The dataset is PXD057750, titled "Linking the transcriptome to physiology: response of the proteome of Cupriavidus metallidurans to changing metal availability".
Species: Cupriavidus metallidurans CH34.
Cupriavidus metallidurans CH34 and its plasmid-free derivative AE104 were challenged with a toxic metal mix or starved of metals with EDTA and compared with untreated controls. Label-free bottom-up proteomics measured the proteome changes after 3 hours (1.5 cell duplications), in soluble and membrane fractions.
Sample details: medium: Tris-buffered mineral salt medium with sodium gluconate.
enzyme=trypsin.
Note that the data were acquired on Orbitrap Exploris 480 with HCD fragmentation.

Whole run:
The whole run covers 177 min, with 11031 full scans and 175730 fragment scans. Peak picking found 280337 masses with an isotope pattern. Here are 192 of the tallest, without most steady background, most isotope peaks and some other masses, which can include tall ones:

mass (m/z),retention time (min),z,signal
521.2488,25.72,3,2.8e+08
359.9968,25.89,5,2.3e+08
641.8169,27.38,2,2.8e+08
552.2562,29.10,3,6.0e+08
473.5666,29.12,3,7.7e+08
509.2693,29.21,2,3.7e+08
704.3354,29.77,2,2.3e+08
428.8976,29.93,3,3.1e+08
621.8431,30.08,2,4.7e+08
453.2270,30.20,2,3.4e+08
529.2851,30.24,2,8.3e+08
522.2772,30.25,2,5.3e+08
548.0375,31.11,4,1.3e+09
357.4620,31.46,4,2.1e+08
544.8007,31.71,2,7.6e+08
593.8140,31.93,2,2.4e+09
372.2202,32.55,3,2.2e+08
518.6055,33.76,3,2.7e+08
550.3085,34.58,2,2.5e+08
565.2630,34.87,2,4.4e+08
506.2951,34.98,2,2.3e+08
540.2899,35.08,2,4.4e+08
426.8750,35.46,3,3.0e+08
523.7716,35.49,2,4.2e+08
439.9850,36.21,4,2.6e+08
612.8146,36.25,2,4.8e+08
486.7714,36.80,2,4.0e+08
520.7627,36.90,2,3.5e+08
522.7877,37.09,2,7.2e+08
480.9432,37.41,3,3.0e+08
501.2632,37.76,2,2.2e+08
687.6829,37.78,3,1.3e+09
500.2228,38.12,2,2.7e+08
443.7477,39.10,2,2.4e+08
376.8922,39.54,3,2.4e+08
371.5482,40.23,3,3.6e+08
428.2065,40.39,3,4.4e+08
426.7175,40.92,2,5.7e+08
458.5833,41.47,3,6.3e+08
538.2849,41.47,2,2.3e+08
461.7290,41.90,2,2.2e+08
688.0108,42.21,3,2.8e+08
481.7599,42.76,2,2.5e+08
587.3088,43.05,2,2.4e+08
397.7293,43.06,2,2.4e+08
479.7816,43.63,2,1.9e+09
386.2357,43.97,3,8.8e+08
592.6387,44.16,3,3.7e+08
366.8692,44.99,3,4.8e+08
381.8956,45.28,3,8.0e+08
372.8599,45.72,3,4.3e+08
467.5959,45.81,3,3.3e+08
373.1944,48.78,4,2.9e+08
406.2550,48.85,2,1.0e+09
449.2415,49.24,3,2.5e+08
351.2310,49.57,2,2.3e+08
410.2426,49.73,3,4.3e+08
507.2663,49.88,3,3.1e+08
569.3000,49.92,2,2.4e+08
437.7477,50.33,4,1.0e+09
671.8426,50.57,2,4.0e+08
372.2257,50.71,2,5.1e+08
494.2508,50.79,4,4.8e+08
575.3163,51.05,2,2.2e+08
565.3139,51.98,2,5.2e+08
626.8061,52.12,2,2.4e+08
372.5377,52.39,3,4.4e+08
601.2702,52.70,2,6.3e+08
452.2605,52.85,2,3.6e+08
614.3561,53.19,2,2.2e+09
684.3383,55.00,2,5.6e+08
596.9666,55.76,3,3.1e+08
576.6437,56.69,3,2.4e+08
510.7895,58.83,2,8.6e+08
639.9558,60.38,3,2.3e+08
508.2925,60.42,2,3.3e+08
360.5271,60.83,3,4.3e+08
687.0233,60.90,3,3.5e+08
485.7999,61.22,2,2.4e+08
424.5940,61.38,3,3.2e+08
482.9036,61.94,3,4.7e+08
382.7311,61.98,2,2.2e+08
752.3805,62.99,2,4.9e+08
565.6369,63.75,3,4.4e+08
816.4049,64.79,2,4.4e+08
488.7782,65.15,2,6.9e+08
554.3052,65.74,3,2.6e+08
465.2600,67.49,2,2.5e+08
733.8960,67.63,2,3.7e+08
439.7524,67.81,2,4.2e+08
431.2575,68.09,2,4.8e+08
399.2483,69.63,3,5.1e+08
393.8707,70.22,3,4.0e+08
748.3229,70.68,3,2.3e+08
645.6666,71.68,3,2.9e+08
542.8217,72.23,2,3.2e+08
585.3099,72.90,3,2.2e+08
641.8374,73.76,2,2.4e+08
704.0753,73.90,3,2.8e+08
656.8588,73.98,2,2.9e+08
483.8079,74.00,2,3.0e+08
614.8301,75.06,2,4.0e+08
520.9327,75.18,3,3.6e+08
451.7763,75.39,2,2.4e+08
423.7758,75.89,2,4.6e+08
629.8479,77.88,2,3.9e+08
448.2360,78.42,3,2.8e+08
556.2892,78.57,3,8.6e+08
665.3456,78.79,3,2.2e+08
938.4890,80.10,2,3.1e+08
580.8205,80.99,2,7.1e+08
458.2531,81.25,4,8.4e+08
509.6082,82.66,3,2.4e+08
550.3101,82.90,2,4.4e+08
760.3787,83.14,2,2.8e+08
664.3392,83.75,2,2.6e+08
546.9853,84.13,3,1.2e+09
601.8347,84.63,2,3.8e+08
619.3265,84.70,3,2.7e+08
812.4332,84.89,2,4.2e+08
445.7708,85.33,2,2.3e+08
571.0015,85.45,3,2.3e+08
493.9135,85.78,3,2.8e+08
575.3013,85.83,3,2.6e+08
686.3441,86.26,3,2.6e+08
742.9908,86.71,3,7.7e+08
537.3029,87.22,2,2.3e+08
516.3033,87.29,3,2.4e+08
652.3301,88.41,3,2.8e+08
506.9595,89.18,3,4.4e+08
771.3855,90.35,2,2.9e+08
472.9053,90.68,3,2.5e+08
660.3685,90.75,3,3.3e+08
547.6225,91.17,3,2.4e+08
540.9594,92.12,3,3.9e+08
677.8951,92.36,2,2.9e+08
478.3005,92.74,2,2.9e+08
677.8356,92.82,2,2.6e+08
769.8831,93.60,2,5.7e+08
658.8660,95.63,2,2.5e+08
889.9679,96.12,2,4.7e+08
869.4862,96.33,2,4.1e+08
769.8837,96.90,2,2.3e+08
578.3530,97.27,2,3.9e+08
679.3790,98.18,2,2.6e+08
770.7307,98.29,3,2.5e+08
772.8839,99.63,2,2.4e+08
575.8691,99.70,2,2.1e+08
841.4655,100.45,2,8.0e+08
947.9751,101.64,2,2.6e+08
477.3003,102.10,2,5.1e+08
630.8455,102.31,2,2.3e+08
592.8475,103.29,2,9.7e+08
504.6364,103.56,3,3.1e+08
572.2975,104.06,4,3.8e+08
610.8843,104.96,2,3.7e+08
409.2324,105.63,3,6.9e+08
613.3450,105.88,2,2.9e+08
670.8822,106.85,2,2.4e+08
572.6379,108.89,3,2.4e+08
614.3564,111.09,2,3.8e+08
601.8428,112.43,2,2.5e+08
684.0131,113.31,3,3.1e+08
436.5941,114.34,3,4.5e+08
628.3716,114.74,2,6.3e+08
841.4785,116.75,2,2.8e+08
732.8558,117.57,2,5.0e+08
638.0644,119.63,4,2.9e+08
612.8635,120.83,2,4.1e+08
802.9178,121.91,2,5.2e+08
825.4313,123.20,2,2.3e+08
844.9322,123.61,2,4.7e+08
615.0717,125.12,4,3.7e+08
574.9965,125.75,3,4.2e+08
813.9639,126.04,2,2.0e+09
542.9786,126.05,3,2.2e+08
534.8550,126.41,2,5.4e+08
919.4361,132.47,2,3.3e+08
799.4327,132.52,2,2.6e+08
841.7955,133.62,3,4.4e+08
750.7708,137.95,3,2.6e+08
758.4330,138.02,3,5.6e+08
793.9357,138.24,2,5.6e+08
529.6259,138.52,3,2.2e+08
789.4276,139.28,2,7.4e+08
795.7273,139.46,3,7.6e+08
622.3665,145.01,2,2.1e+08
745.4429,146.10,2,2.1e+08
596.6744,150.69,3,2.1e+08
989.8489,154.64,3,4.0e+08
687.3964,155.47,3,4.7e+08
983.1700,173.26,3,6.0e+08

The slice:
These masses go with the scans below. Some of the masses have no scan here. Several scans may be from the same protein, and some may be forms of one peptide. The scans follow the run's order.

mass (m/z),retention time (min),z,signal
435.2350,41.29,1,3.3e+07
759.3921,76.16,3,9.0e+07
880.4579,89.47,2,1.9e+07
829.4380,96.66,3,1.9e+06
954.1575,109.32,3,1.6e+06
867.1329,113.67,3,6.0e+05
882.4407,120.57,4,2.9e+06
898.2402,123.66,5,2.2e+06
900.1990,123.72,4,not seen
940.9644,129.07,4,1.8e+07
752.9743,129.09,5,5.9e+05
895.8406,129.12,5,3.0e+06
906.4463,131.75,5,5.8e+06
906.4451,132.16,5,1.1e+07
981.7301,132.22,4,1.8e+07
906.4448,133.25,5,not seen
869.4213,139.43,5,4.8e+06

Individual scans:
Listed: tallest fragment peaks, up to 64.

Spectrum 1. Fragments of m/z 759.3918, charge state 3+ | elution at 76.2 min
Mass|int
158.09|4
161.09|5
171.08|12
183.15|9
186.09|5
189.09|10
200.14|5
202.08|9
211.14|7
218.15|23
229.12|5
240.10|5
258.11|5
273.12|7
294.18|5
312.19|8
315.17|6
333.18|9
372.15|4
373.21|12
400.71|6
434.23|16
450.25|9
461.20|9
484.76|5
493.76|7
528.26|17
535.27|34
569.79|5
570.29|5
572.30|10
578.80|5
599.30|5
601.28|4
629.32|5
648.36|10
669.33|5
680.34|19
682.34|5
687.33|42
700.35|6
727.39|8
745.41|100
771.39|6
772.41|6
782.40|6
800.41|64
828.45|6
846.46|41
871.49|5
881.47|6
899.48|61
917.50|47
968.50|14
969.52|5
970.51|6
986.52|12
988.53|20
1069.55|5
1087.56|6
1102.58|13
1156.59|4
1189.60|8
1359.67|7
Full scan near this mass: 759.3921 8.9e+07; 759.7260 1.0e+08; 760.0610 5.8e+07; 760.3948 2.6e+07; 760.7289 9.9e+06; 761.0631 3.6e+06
Interpreted peaks: 218.15 y2 +AK, 333.18 y3 +D, 434.23 y4 +T, 535.27 y5 +T, 648.36 y6 +L, 745.41 y7 +P, 373.21 y7²⁺, 846.46 y8 +T, 917.50 y9 +A, 988.53 y10 +A, 1102.58 y11 +N, 1189.60 y12 +S, 200.14 b2 +KA, 315.17 b3 +D, 572.30 b6 +GSL, 687.33 b7 +D, 800.41 b8 +L, 400.71 b8²⁺, 899.48 b9 +V, 450.25 b9²⁺, 986.52 b10 +S, 493.76 b10²⁺, 1087.56 b11 +T, 1359.67 b14 +SNA, 680.34 b14²⁺, 727.39 y7-H2O, 828.45 y8-H2O, 782.40 b8-H2O, 881.47 b9-H2O, 968.50 b10-H2O, 484.76 b10-H2O²⁺, 1069.55 b11-H2O, 1156.59 b12-H2O, 578.80 b12-H2O²⁺, 871.49 a9, 158.09 int(NA-CO), 161.09 int(ST-CO), 171.08 int(ST-H2O), 183.15 int(PL-CO), 186.09 int(NA), 189.09 int(ST), 202.08 int(SN), 211.14 int(PL), 229.12 int(LD), 273.12 int(SNA), 294.18 int(TPL-H2O), 312.19 int(TPL), 528.26 int(PLTTD), 599.30 int(PLTTDA)
Sequence: KADGSLDLVSTSNAATPLTTDAK - 99%

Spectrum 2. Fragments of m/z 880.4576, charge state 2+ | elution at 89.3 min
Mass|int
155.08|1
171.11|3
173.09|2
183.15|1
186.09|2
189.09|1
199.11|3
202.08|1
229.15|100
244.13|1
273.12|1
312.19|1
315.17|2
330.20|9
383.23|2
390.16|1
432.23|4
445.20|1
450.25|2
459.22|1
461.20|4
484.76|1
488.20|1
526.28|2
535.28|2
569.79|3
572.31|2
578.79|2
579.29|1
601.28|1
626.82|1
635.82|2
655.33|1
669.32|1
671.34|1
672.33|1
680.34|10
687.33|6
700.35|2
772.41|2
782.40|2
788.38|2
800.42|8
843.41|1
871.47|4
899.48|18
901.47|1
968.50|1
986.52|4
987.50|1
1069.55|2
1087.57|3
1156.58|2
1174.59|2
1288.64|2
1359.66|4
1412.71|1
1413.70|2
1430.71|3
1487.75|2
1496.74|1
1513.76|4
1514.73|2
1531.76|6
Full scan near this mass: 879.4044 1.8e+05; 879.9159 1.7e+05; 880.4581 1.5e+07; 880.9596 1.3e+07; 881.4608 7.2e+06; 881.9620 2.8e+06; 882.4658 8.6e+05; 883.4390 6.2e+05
Relative to scan 1, this peptide measures about 516.25 Da lighter. Shared peaks include scan 1's b7, b8, b9, b9²⁺, b10, b11, b14 and b14²⁺. Moved by the same mass: that scan's y7 to 229.15 (y2 here), y8 to 330.20 (y3 here).
Interpreted peaks: 229.15 y2 +PL, 330.20 y3 +T, 315.17 b3 +KAD, 459.22 b5 +GS, 572.31 b6 +L, 687.33 b7 +D, 800.42 b8 +L, 899.48 b9 +V, 450.25 b9²⁺, 986.52 b10 +S, 1087.57 b11 +T, 1174.59 b12 +S, 1288.64 b13 +N, 1359.66 b14 +A, 680.34 b14²⁺, 1430.71 b15 +A, 1531.76 b16 +T, 312.19 y3-H2O, 383.23 y4-H2O, 843.41 y9-H2O, 669.32 b7-H2O, 782.40 b8-H2O, 968.50 b10-H2O, 484.76 b10-H2O²⁺, 1069.55 b11-H2O, 535.28 b11-H2O²⁺, 1156.58 b12-H2O, 578.79 b12-H2O²⁺, 579.29 b12-NH3²⁺, 635.82 b13-H2O²⁺, 671.34 b14-H2O²⁺, 1412.71 b15-H2O, 1413.70 b15-NH3, 1513.76 b16-H2O, 1514.73 b16-NH3, 155.08 int(AT-H2O), 171.11 int(TP-CO), 173.09 int(AT), 186.09 int(NA), 189.09 int(ST), 199.11 int(TP), 202.08 int(SN), 244.13 int(AAT), 273.12 int(SNA), 390.16 int(STSN)
Sequence: KADGSLDLVSTSNAATPL - 99%

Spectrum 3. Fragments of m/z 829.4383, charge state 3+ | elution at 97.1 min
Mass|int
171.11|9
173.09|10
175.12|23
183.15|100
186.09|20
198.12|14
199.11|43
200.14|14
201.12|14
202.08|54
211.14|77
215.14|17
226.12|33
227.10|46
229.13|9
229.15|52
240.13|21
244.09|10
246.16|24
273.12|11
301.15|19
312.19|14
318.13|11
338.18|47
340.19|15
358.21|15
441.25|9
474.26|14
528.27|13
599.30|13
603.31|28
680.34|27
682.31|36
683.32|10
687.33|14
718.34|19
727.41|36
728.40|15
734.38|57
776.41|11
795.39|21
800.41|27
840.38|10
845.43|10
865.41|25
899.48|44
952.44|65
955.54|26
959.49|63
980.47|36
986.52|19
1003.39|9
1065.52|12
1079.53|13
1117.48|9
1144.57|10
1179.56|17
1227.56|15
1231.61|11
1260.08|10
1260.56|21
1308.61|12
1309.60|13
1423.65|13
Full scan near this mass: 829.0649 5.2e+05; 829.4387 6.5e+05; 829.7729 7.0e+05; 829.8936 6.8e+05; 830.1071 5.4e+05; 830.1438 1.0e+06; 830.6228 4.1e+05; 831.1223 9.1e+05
Relative to scan 1, the neutral mass is about 210.14 Da heavier. Shared peaks include scan 1's b2, b7, b8, b9, b10 and b14²⁺. Shifted by that mass: that scan's y7 to 955.54 (y9 here).
Interpreted peaks: 229.15 y2 +PL, 955.54 y9, 200.14 b2 +KA, 687.33 b7, 800.41 b8 +L, 899.48 b9 +V, 986.52 b10 +S, 680.34 b14²⁺, 1065.52 b22²⁺, 211.14 y2-H2O
Sequence: KADGSLDLVSTSNAATPLTTDAKPL - 90%

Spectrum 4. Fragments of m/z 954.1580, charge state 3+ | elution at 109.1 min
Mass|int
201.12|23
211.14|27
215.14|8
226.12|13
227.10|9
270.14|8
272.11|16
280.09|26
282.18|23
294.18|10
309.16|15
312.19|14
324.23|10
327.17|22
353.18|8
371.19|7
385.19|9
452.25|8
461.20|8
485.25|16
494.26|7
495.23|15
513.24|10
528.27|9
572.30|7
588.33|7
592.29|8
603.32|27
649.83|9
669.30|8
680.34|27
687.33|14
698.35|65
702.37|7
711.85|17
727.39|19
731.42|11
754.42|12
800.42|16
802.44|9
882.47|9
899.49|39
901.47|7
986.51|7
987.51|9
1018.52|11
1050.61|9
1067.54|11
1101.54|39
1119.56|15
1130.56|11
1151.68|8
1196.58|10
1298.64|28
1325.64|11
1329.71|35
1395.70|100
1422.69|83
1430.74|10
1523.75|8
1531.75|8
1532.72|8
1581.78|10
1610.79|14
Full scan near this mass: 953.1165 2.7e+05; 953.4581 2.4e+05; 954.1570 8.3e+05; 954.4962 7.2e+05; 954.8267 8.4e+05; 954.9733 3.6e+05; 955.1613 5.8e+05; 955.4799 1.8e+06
Relative to scan 3, this peptide measures about 374.16 Da heavier. Shared peaks include that scan's b7, b8, b9, b10 and b14²⁺. Moved by the same mass: that scan's y2 to 603.32 (y5 here), y9 to 1329.71 (y12 here).
Interpreted peaks: 280.09 y2 +TC[Carbamidomethyl], 603.32 y5 +PLL, 731.42 y6 +K, 802.44 y7 +A, 1018.52 y9 +TD, 1119.56 y10 +T, 1329.71 y12 +PL, 572.30 b6, 687.33 b7 +D, 800.42 b8 +L, 899.49 b9 +V, 986.51 b10 +S, 680.34 b14²⁺, 1430.74 b15 +A, 1531.75 b16 +T, 1101.54 y10-H2O, 882.47 b9-NH3, 485.25 b10-NH3²⁺, 1610.79 b17-H2O, 270.14 int(ATP), 294.18 int(TPL-H2O), 312.19 int(TPL), 324.23 int(PLL), 528.27 int(PLTTD), 987.51 b10+i
Sequence: KADGSLDLVSTSNAATPLTTDAKPLLTC[Carbamidomethyl] - 99%

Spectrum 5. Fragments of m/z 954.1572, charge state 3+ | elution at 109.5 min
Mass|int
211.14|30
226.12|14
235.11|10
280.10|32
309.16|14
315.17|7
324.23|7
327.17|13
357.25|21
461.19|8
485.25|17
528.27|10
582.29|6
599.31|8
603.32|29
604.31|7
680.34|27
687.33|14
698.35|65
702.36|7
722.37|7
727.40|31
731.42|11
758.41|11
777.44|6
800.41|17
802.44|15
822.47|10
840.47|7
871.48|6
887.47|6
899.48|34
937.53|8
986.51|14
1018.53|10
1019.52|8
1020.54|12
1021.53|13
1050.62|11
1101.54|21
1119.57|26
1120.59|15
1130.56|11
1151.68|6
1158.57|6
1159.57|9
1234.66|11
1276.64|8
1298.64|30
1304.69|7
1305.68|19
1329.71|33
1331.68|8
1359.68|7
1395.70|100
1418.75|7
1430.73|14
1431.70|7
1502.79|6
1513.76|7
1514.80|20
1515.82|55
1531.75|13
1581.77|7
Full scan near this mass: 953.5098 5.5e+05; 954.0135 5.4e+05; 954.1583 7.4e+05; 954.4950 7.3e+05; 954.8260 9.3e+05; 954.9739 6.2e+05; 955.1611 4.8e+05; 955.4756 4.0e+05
The same precursor as scan 4 and at about the same time. Shared peaks include that scan's b16, y2, y5, y6, y7, y9, y10 and y12.
Interpreted peaks: 280.10 y2 +TC[Carbamidomethyl], 603.32 y5 +PLL, 731.42 y6 +K, 802.44 y7 +A, 1018.53 y9 +TD, 1119.57 y10 +T, 1329.71 y12 +PL, 887.47 y17²⁺, 315.17 b3 +KAD, 687.33 b7, 800.41 b8 +L, 899.48 b9 +V, 986.51 b10 +S, 1359.68 b14, 680.34 b14²⁺, 1430.73 b15 +A, 1531.75 b16 +T, 1234.66 b25²⁺, 485.25 b10-NH3²⁺, 1513.76 b16-H2O, 1120.59 b23-H2O²⁺, 1331.68 a14, 324.23 int(PLL), 528.27 int(PLTTD), 599.31 int(PLTTDA)
Sequence: KADGSLDLVSTSNAATPLTTDAKPLLTC[Carbamidomethyl] - 99%

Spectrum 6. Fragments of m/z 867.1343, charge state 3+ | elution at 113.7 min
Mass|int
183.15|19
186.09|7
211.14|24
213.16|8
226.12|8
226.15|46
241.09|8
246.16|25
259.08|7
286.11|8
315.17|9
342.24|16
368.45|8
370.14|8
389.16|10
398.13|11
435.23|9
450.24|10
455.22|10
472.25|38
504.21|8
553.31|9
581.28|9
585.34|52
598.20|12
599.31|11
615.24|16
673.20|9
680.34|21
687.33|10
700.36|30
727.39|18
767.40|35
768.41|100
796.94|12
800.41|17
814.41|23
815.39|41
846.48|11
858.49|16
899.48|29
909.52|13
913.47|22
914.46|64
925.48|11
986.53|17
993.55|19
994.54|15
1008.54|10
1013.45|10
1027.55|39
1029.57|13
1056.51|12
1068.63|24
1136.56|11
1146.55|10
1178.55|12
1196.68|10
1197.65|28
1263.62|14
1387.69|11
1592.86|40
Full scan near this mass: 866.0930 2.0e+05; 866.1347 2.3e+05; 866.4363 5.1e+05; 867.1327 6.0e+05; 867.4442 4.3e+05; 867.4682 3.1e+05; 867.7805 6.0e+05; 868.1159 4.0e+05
Against scan 3, the neutral mass is about 113.09 Da heavier. Recurring here: scan 3's b7, b8, b9, b10 and b14²⁺. Shifted by that mass: scan 3's y2 to 342.24 (y3 here), y9 to 1068.63 (y10 here).
Interpreted peaks: 342.24 y3 +PLL, 858.49 y8, 1068.63 y10 +PL, 585.34 y11²⁺ +T, 315.17 b3 +KAD, 687.33 b7, 800.41 b8 +L, 899.48 b9 +V, 450.24 b9²⁺, 986.53 b10 +S, 680.34 b14²⁺, 913.47 b19-NH3²⁺, 1056.51 b22-H2O²⁺, 599.31 int(PLTTDA)
Sequence: KADGSLDLVSTSNAATPLTTDAKPLL - 90%

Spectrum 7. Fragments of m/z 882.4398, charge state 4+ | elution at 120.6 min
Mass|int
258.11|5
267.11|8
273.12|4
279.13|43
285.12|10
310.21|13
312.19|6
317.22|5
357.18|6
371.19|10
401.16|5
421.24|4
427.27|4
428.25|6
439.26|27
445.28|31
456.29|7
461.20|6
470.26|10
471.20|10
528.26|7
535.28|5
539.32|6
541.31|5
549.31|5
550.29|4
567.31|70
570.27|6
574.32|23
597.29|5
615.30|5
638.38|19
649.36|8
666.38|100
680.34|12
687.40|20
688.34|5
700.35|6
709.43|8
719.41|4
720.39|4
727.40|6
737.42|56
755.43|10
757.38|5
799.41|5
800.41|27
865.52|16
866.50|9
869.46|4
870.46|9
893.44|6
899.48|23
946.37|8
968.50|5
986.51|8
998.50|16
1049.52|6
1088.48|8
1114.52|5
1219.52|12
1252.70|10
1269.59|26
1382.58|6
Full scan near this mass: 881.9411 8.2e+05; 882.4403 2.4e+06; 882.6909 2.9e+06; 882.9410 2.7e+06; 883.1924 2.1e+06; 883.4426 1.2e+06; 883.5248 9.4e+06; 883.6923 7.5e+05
Against scan 4, the neutral mass is about 666.28 Da heavier. Shared peaks include that scan's b8, b9, b10 and b14²⁺. Shifted by that mass: scan 4's y2 to 946.37 (y7 here), y5 to 1269.59 (y10 here).
Interpreted peaks: 285.12 y2 +EH, 471.20 y3 +W, 570.27 y4 +V, 946.37 y7 +TC[Carbamidomethyl]D, 1269.59 y10 +PLL, 893.44 y15²⁺, 998.50 y17²⁺ +PL, 800.41 b8, 899.48 b9 +V, 986.51 b10 +S, 680.34 b14²⁺, 267.11 y2-H2O, 968.50 b10-H2O, 535.28 b11-H2O²⁺, 757.38 b16-H2O²⁺, 273.12 int(SNA), 312.19 int(TPL), 528.26 int(PLTTD)
Sequence: KADGSLDLVSTSNAATPLTTDAKPLLTC[Carbamidomethyl]DVWEH - 90%

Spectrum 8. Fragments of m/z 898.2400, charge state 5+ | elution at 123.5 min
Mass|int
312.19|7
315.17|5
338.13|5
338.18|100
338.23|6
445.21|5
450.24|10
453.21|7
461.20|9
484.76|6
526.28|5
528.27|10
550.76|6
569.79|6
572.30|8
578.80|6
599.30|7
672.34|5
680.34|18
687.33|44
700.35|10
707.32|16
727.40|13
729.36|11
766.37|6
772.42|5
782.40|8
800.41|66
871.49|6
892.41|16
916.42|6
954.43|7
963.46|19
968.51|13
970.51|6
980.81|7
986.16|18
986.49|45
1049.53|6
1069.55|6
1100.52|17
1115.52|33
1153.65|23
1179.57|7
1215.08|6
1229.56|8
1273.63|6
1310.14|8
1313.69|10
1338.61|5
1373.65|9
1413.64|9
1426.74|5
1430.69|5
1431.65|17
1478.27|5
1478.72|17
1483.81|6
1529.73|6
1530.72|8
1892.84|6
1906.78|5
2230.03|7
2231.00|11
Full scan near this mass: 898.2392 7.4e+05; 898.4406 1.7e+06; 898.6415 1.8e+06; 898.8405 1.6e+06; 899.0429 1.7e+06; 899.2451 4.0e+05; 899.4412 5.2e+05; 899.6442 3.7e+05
Against scan 7, the neutral mass is about 960.43 Da heavier. Shared peaks include scan 7's b8 and b14²⁺. Shifted by that mass, divided by the ion's charge: that scan's y3 to 1431.65 (y10 here), y4 to 1530.72 (y11 here), y7 to 1906.78 (y14 here), y10 to 2230.03 (y17 here), y15²⁺ to 1373.65 (y22²⁺ here).
Interpreted peaks: 338.18 y2 +YR, 453.21 y3 +D, 729.36 y5 +YI, 892.41 y6 +Y, 963.46 y7 +A, 1100.52 y8 +H, 550.76 y8²⁺, 1229.56 y9 +E, 1431.65 y10 +W[Oxidation], 1530.72 y11 +V, 1906.78 y14 +TC[Carbamidomethyl]D, 2230.03 y17 +PLL, 1115.52 y17²⁺, 1179.57 y18²⁺ +K, 1215.08 y19²⁺ +A, 1373.65 y22²⁺ +TTD, 1478.72 y24²⁺ +PL, 315.17 b3 +KAD, 572.30 b6 +GSL, 687.33 b7 +D, 800.41 b8 +L, 450.24 b9²⁺ +V, 680.34 b14²⁺, 1430.69 b15 +A, 766.37 b16²⁺ +T, 986.49 b29³⁺, 1413.64 y10-H2O, 707.32 y10-H2O²⁺, 782.40 b8-H2O, 968.51 b10-H2O, 484.76 b10-H2O²⁺, 1069.55 b11-H2O, 578.80 b12-H2O²⁺, 772.42 a8, 312.19 int(TPL), 528.27 int(PLTTD), 599.30 int(PLTTDA)
Sequence: KADGSLDLVSTSNAATPLTTDAKPLLTC[Carbamidomethyl]DVW[Oxidation]EHAYYIDYR - 90%

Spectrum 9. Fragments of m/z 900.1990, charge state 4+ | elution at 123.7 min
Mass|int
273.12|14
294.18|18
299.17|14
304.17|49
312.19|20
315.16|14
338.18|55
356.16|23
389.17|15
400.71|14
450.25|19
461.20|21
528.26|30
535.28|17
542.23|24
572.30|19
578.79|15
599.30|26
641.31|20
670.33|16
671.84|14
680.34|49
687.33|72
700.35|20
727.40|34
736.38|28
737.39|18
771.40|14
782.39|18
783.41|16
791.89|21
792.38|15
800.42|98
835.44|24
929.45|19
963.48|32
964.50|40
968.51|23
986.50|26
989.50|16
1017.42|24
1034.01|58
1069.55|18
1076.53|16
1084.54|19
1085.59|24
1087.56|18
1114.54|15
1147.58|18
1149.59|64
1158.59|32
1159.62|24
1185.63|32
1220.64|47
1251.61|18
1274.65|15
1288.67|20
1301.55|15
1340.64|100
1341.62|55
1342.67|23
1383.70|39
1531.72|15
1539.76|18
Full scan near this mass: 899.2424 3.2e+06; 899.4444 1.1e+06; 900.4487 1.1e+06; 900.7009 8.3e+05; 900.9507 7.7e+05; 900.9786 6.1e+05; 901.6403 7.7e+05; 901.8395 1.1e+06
Compared with scan 7, the neutral mass is about 71.04 Da heavier. Shared peaks include that scan's b8, b10 and b14²⁺. Moved by the same mass: that scan's y2 to 356.16 (y3 here), y3 to 542.23 (y4 here), y4 to 641.31 (y5 here), y7 to 1017.42 (y8 here), y10 to 1340.64 (y11 here).
Interpreted peaks: 356.16 y3 +EHA, 542.23 y4 +W, 641.31 y5 +V, 1017.42 y8 +TC[Carbamidomethyl]D, 1340.64 y11 +PLL, 1539.76 y13 +AK, 1034.01 y18²⁺, 1084.54 y19²⁺ +T, 315.16 b3 +KAD, 572.30 b6 +GSL, 687.33 b7 +D, 800.42 b8 +L, 400.71 b8²⁺, 450.25 b9²⁺ +V, 986.50 b10 +S, 1087.56 b11 +T, 680.34 b14²⁺ +SNA, 1341.62 y25-NH3²⁺, 782.39 b8-H2O, 968.51 b10-H2O, 1069.55 b11-H2O, 535.28 b11-H2O²⁺, 578.79 b12-H2O²⁺, 1342.67 b14-NH3, 671.84 b14-NH3²⁺, 963.48 b20-H2O²⁺, 273.12 int(SNA), 294.18 int(TPL-H2O), 312.19 int(TPL), 389.17 int(TTDA), 528.26 int(PLTTD), 599.30 int(PLTTDA)
Sequence: KADGSLDLVSTSNAATPLTTDAKPLLTC[Carbamidomethyl]DVWEHA - 90%

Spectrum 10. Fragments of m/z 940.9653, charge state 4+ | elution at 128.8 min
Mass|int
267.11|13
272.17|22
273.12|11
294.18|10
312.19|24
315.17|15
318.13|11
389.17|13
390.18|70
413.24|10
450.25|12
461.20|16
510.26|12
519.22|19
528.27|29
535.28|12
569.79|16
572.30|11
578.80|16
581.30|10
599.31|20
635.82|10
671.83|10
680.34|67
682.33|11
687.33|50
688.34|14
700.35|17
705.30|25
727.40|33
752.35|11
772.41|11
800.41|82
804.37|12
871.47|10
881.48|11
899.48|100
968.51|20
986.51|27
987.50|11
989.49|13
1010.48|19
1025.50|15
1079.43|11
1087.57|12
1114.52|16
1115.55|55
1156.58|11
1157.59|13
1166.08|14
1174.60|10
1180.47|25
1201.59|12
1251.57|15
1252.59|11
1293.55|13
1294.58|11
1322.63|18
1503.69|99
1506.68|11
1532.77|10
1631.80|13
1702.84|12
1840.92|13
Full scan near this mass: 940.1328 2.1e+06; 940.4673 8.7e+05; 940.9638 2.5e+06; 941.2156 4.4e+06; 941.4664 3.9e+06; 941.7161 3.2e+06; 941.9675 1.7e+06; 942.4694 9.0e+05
Against scan 9, the neutral mass is about 163.07 Da heavier. The peaks in common include that scan's b3, b6, b7, b8, b9²⁺, b10, b11 and b14²⁺. Moved by the same mass: that scan's y3 to 519.22 (y4 here), y4 to 705.30 (y5 here), y5 to 804.37 (y6 here), y8 to 1180.47 (y9 here), y11 to 1503.69 (y12 here).
Interpreted peaks: 390.18 y3 +HAY, 519.22 y4 +E, 705.30 y5 +W, 804.37 y6 +V, 1079.43 y8 +C[Carbamidomethyl]D, 1180.47 y9 +T, 1293.55 y10 +L, 1503.69 y12 +PL, 752.35 y12²⁺, 1631.80 y13 +K, 1702.84 y14 +A, 1010.48 y17²⁺ +TTD, 1115.55 y19²⁺ +PL, 1166.08 y20²⁺ +T, 1201.59 y21²⁺ +A, 1025.50 y28³⁺, 315.17 b3 +KAD, 572.30 b6 +GSL, 687.33 b7 +D, 800.41 b8 +L, 899.48 b9 +V, 450.25 b9²⁺, 986.51 b10 +S, 1087.57 b11 +T, 1174.60 b12 +S, 680.34 b14²⁺ +NA, 881.48 b9-H2O, 968.51 b10-H2O, 535.28 b11-H2O²⁺, 1156.58 b12-H2O, 578.80 b12-H2O²⁺, 635.82 b13-H2O²⁺, 671.83 b14-NH3²⁺, 267.11 int(EH), 273.12 int(SNA), 294.18 int(TPL-H2O), 312.19 int(TPL), 318.13 int(TTD), 389.17 int(TTDA), 413.24 int(TPLT), 528.27 int(PLTTD), 599.31 int(PLTTDA)
Sequence: KADGSLDLVSTSNAATPLTTDAKPLLTC[Carbamidomethyl]DVWEHAY - 99%

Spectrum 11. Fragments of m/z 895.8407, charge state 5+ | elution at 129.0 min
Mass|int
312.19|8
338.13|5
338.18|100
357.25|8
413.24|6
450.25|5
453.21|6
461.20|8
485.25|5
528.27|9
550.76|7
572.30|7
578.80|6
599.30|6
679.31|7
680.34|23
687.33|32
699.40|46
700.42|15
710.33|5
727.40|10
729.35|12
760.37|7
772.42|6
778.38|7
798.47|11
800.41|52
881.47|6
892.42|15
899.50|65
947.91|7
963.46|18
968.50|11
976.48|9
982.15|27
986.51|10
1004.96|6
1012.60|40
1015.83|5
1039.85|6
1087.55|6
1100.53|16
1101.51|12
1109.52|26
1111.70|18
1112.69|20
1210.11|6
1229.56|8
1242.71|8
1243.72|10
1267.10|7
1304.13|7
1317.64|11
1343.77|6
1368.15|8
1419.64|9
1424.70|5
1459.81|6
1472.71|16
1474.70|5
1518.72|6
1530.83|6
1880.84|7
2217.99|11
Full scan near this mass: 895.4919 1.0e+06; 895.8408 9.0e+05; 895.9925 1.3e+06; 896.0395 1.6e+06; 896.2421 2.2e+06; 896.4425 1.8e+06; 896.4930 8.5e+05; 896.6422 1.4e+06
Relative to scan 8, the neutral mass is about 12.00 Da lighter. The peaks in common include that scan's y2, y3, y5, y6, y7, y8, y8²⁺ and y9. Shifted by that mass, divided by the ion's charge: scan 8's y10 to 1419.64, y11 to 1518.72, y17 to 2217.99, y17²⁺ to 1109.52, y24²⁺ to 1472.71.
Interpreted peaks: 338.18 y2 +YR, 453.21 y3 +D, 729.35 y5 +YI, 892.42 y6 +Y, 963.46 y7 +A, 1100.53 y8 +H, 550.76 y8²⁺, 1229.56 y9 +E, 1419.64 y10 +W[Trp->Kynurenin], 710.33 y10²⁺, 1518.72 y11 +V, 947.91 y14²⁺ +TC[Carbamidomethyl]D, 2217.99 y17 +PLL, 1109.52 y17²⁺, 1472.71 y24²⁺, 982.15 y24³⁺, 1015.83 y25³⁺ +T, 572.30 b6, 687.33 b7 +D, 800.41 b8 +L, 899.50 b9 +V, 450.25 b9²⁺, 986.51 b10 +S, 1087.55 b11 +T, 680.34 b14²⁺ +SNA, 881.47 b9-H2O, 968.50 b10-H2O, 485.25 b10-NH3²⁺, 578.80 b12-H2O²⁺, 772.42 a8, 312.19 int(TPL), 413.24 int(TPLT), 528.27 int(PLTTD), 599.30 int(PLTTDA)
Sequence: KADGSLDLVSTSNAATPLTTDAKPLLTC[Carbamidomethyl]DVW[Trp->Kynurenin]EHAYYIDYR - 90%

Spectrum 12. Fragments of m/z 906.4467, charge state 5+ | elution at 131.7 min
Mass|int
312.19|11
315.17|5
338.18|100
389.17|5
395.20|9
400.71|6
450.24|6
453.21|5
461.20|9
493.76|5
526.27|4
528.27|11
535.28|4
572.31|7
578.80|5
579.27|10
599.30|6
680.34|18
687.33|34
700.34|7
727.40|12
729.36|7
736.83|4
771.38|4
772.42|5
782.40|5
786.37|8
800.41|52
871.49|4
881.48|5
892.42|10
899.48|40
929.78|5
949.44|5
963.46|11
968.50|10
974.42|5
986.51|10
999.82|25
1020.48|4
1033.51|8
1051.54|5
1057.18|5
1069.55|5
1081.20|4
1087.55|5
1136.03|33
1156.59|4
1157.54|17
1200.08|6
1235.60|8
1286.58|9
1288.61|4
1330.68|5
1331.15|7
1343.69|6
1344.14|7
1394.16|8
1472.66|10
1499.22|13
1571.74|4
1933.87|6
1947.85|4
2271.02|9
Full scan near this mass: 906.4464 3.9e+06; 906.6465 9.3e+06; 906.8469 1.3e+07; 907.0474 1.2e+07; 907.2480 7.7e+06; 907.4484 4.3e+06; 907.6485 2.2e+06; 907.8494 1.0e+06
Compared with scan 8, this peptide measures about 41.03 Da heavier. Shared peaks include scan 8's b8, b9²⁺, b14²⁺, y2, y3, y5, y6 and y7. Moved by the same mass, divided by the ion's charge: that scan's y10 to 1472.66, y11 to 1571.74, y14 to 1947.85, y17²⁺ to 1136.03, y18²⁺ to 1200.08.
Interpreted peaks: 338.18 y2 +YR, 453.21 y3 +D, 729.36 y5 +YI, 892.42 y6 +Y, 963.46 y7 +A, 1157.54 y8 +H[Carbamidomethyl], 579.27 y8²⁺, 1286.58 y9 +E, 1472.66 y10 +W, 736.83 y10²⁺, 1571.74 y11 +V, 786.37 y11²⁺, 1947.85 y14 +TC[Carbamidomethyl]D, 974.42 y14²⁺, 1136.03 y17²⁺ +PLL, 1200.08 y18²⁺ +K, 1235.60 y19²⁺ +A, 1394.16 y22²⁺ +TTD, 929.78 y22³⁺, 1499.22 y24²⁺ +PL, 999.82 y24³⁺, 1033.51 y25³⁺ +T, 1057.18 y26³⁺ +A, 315.17 b3 +KAD, 572.31 b6 +GSL, 687.33 b7 +D, 800.41 b8 +L, 400.71 b8²⁺, 899.48 b9 +V, 450.24 b9²⁺, 986.51 b10 +S, 493.76 b10²⁺, 1087.55 b11 +T, 680.34 b14²⁺ +SNA, 782.40 b8-H2O, 881.48 b9-H2O, 968.50 b10-H2O, 1069.55 b11-H2O, 535.28 b11-H2O²⁺, 1156.59 b12-H2O, 578.80 b12-H2O²⁺, 772.42 a8, 871.49 a9, 312.19 int(TPL), 389.17 int(TTDA), 528.27 int(PLTTD), 599.30 int(PLTTDA)
Sequence: KADGSLDLVSTSNAATPLTTDAKPLLTC[Carbamidomethyl]DVWEH[Carbamidomethyl]AYYIDYR - 70% / none of these - 30%

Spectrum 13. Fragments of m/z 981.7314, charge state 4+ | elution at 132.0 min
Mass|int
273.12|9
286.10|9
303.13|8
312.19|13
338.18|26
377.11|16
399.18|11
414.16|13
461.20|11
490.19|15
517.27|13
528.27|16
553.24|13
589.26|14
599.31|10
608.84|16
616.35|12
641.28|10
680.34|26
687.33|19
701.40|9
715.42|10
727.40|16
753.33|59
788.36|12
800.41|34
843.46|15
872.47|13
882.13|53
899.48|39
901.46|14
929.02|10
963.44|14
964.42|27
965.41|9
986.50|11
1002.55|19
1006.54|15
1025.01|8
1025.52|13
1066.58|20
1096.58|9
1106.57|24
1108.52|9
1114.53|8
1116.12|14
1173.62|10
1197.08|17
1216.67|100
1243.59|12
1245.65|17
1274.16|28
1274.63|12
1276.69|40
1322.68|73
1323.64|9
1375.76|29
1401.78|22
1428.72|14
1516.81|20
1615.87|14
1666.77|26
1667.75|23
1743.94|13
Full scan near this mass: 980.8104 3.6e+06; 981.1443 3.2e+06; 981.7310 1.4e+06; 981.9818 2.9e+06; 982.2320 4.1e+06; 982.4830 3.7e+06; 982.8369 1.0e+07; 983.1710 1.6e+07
Compared with scan 10, the neutral mass is about 163.06 Da heavier. Shared peaks include scan 10's b7, b8, b9, b10 and b14²⁺. Shifted by that mass, divided by the ion's charge: scan 10's y3 to 553.24 (y4 here), y12 to 1666.77 (y13 here), y19²⁺ to 1197.08 (y20²⁺ here).
Interpreted peaks: 553.24 y4, 1666.77 y13, 1197.08 y20²⁺, 687.33 b7, 800.41 b8 +L, 899.48 b9 +V, 986.50 b10 +S, 680.34 b14²⁺, 1274.63 y22-NH3²⁺
Sequence: KADGSLDLVSTSNAATPLTTDAKPLLTC[Carbamidomethyl]DVWEHAYY - 60% / none of these - 40%

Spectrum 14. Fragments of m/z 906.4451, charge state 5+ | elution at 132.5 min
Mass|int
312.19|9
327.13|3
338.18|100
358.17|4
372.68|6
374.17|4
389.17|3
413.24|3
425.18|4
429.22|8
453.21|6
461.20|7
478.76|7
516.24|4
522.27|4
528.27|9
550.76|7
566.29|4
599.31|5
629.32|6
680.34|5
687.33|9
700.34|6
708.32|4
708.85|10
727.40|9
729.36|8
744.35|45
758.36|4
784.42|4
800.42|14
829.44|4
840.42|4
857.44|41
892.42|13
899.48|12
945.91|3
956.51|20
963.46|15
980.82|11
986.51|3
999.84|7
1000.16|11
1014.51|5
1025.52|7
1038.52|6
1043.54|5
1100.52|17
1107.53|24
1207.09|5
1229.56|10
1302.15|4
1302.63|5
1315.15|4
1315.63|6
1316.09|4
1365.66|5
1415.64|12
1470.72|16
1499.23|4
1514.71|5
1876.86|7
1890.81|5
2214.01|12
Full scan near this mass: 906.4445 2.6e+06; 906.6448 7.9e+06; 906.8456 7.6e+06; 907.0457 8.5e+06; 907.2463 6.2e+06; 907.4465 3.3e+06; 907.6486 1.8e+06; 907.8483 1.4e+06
Interpreted peaks: 338.18 y2 +YR, 453.21 y3 +D, 566.29 y4 +I, 729.36 y5 +Y, 892.42 y6 +Y, 963.46 y7 +A, 1100.52 y8 +H, 550.76 y8²⁺, 1229.56 y9 +E, 1415.64 y10 +W, 708.32 y10²⁺, 1514.71 y11 +V, 1890.81 y14 +TC[Carbamidomethyl]D, 945.91 y14²⁺, 1107.53 y17²⁺ +PLL, 1207.09 y19²⁺ +AK, 1365.66 y22²⁺ +TTD, 1470.72 y24²⁺ +PL, 980.82 y24³⁺, 1014.51 y25³⁺ +T, 516.24 b5, 629.32 b6 +L, 744.35 b7 +D, 372.68 b7²⁺, 857.44 b8 +L, 429.22 b8²⁺, 956.51 b9 +V, 478.76 b9²⁺, 1043.54 b10 +S, 522.27 b10²⁺, 708.85 b14²⁺, 840.42 b8-NH3, 1025.52 b10-H2O, 700.34 b14-NH3²⁺, 1499.23 b29-NH3²⁺, 829.44 a8, 312.19 int(TPL), 358.17 int(NAAT), 374.17 int(TSNA), 389.17 int(TTDA), 413.24 int(TPLT), 528.27 int(PLTTD), 599.31 int(PLTTDA)
Sequence: K[Carbamidomethyl]ADGSLDLVSTSNAATPLTTDAKPLLTC[Carbamidomethyl]DVWEHAYYIDYR - 50% / [Carbamidomethyl]-KADGSLDLVSTSNAATPLTTDAKPLLTC[Carbamidomethyl]DVWEHAYYIDYR - 20% / none of these - 30%
Same sequence; the site is what is uncertain.

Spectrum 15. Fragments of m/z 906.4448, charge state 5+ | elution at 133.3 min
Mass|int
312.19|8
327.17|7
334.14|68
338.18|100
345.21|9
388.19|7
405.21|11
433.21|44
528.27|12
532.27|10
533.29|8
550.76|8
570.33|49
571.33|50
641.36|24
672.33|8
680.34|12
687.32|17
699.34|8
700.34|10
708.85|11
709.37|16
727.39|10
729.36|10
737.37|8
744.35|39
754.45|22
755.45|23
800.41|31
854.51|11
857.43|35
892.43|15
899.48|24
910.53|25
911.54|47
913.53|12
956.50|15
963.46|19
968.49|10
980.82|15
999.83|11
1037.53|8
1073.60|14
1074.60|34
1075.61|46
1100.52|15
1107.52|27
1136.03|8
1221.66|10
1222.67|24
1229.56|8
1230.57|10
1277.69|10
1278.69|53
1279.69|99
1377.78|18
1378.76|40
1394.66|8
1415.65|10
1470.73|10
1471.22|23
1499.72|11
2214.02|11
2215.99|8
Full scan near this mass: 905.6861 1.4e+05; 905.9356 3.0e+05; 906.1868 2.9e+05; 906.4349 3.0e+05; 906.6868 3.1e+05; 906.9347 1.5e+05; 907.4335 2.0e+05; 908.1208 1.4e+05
Interpreted peaks: 338.18 y2 +YR, 729.36 y5 +YID, 892.43 y6 +Y, 963.46 y7 +A, 1100.52 y8 +H, 550.76 y8²⁺, 1229.56 y9 +E, 1415.65 y10 +W, 2214.02 y17, 1107.52 y17²⁺, 1470.73 y24²⁺, 980.82 y24³⁺, 744.35 b7, 857.43 b8 +L, 956.50 b9 +V, 708.85 b14²⁺, 700.34 b14-NH3²⁺, 312.19 int(TPL), 528.27 int(PLTTD), 1230.57 y9+i, 1471.22 y24²⁺+i
Sequence: K[Carbamidomethyl]ADGSLDLVSTSNAATPLTTDAKPLLTC[Carbamidomethyl]DVWEHAYYIDYR - 20% / [Carbamidomethyl]-KADGSLDLVSTSNAATPLTTDAKPLLTC[Carbamidomethyl]DVWEHAYYIDYR - 15% / none of these - 65%
Same sequence; the site is what is uncertain.

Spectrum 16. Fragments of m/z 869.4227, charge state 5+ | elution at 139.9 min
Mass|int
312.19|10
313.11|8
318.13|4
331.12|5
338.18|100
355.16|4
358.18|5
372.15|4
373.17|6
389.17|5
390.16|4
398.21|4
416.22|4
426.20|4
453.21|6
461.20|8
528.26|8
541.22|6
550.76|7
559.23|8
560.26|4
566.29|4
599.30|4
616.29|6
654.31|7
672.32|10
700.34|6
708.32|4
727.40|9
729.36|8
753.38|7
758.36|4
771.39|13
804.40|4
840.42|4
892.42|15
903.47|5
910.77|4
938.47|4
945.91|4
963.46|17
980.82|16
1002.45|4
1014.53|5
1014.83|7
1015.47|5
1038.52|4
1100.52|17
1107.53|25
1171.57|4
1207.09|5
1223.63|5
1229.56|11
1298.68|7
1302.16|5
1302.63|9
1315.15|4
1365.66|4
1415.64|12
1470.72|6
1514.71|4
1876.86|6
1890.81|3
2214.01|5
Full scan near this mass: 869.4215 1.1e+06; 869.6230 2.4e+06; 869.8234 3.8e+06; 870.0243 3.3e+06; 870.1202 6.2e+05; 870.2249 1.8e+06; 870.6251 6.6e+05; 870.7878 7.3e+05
Against scan 11, this peptide measures about 132.09 Da lighter. Shared peaks include scan 11's y2, y3, y5, y6, y7, y8, y8²⁺ and y9.
Interpreted peaks: 338.18 y2 +YR, 453.21 y3 +D, 566.29 y4 +I, 729.36 y5 +Y, 892.42 y6 +Y, 963.46 y7 +A, 1100.52 y8 +H, 550.76 y8²⁺, 1229.56 y9 +E, 1415.64 y10 +W, 708.32 y10²⁺, 1514.71 y11 +V, 1890.81 y14 +TC[Carbamidomethyl]D, 945.91 y14²⁺, 1002.45 y15²⁺ +L, 1107.53 y17²⁺ +PL, 1171.57 y18²⁺ +K, 1207.09 y19²⁺ +A, 1365.66 y22²⁺ +TTD, 910.77 y22³⁺, 1470.72 y24²⁺ +PL, 980.82 y24³⁺, 331.12 b4, 559.23 b6 +LD, 672.32 b7 +L, 771.39 b8 +V, 313.11 b4-H2O, 541.22 b6-H2O, 654.31 b7-H2O, 753.38 b8-H2O, 840.42 b9-H2O, 312.19 int(TPL), 318.13 int(TTD), 373.17 int(DGSL), 389.17 int(TTDA), 390.16 int(STSN), 528.26 int(PLTTD), 599.30 int(PLTTDA)
Sequence: ADGSLDLVSTSNAATPLTTDAKPLLTC[Carbamidomethyl]DVWEHAYYIDYR - 99%

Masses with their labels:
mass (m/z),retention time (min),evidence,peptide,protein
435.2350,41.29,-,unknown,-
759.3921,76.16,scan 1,KADGSLDLVSTSNAATPLTTDAK,sodB
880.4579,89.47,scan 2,KADGSLDLVSTSNAATPL,sodB
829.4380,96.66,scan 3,KADGSLDLVSTSNAATPLTTDAKPL,sodB
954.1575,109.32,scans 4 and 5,KADGSLDLVSTSNAATPLTTDAKPLLTC[Carbamidomethyl],sodB
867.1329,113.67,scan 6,KADGSLDLVSTSNAATPLTTDAKPLL,sodB
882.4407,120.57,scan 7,KADGSLDLVSTSNAATPLTTDAKPLLTC[Carbamidomethyl]DVWEH,sodB
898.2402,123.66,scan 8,KADGSLDLVSTSNAATPLTTDAKPLLTC[Carbamidomethyl]DVW[Oxidation]EHAYYIDYR,sodB
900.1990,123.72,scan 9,KADGSLDLVSTSNAATPLTTDAKPLLTC[Carbamidomethyl]DVWEHA,sodB
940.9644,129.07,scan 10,KADGSLDLVSTSNAATPLTTDAKPLLTC[Carbamidomethyl]DVWEHAY,sodB
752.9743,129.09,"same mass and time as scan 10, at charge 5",KADGSLDLVSTSNAATPLTTDAKPLLTC[Carbamidomethyl]DVWEHAY,sodB
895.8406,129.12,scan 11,KADGSLDLVSTSNAATPLTTDAKPLLTC[Carbamidomethyl]DVW[Trp->Kynurenin]EHAYYIDYR,sodB
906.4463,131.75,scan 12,KADGSLDLVSTSNAATPLTTDAKPLLTC[Carbamidomethyl]DVWEH[Carbamidomethyl]AYYIDYR (uncertain),"sodB, if the peptide is right"
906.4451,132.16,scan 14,K[Carbamidomethyl]ADGSLDLVSTSNAATPLTTDAKPLLTC[Carbamidomethyl]DVWEHAYYIDYR (only a guess),"sodB, if the peptide is right"
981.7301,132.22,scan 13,KADGSLDLVSTSNAATPLTTDAKPLLTC[Carbamidomethyl]DVWEHAYY (uncertain),"sodB, if the peptide is right"
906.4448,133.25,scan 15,K[Carbamidomethyl]ADGSLDLVSTSNAATPLTTDAKPLLTC[Carbamidomethyl]DVWEHAYYIDYR (only a guess),"sodB, if the peptide is right"
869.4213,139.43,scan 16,ADGSLDLVSTSNAATPLTTDAKPLLTC[Carbamidomethyl]DVWEHAYYIDYR,sodB

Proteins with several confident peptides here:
- Scans 1, 2, 3, 4, 5, 6, 7, 8, 9, 10, 11 and 16: 10 peptides of Superoxide dismutase (sodB, Q1LR01). These scans cover residues 129-168 of its 192 residues. Scans 12, 13, 14 and 15 may belong here too.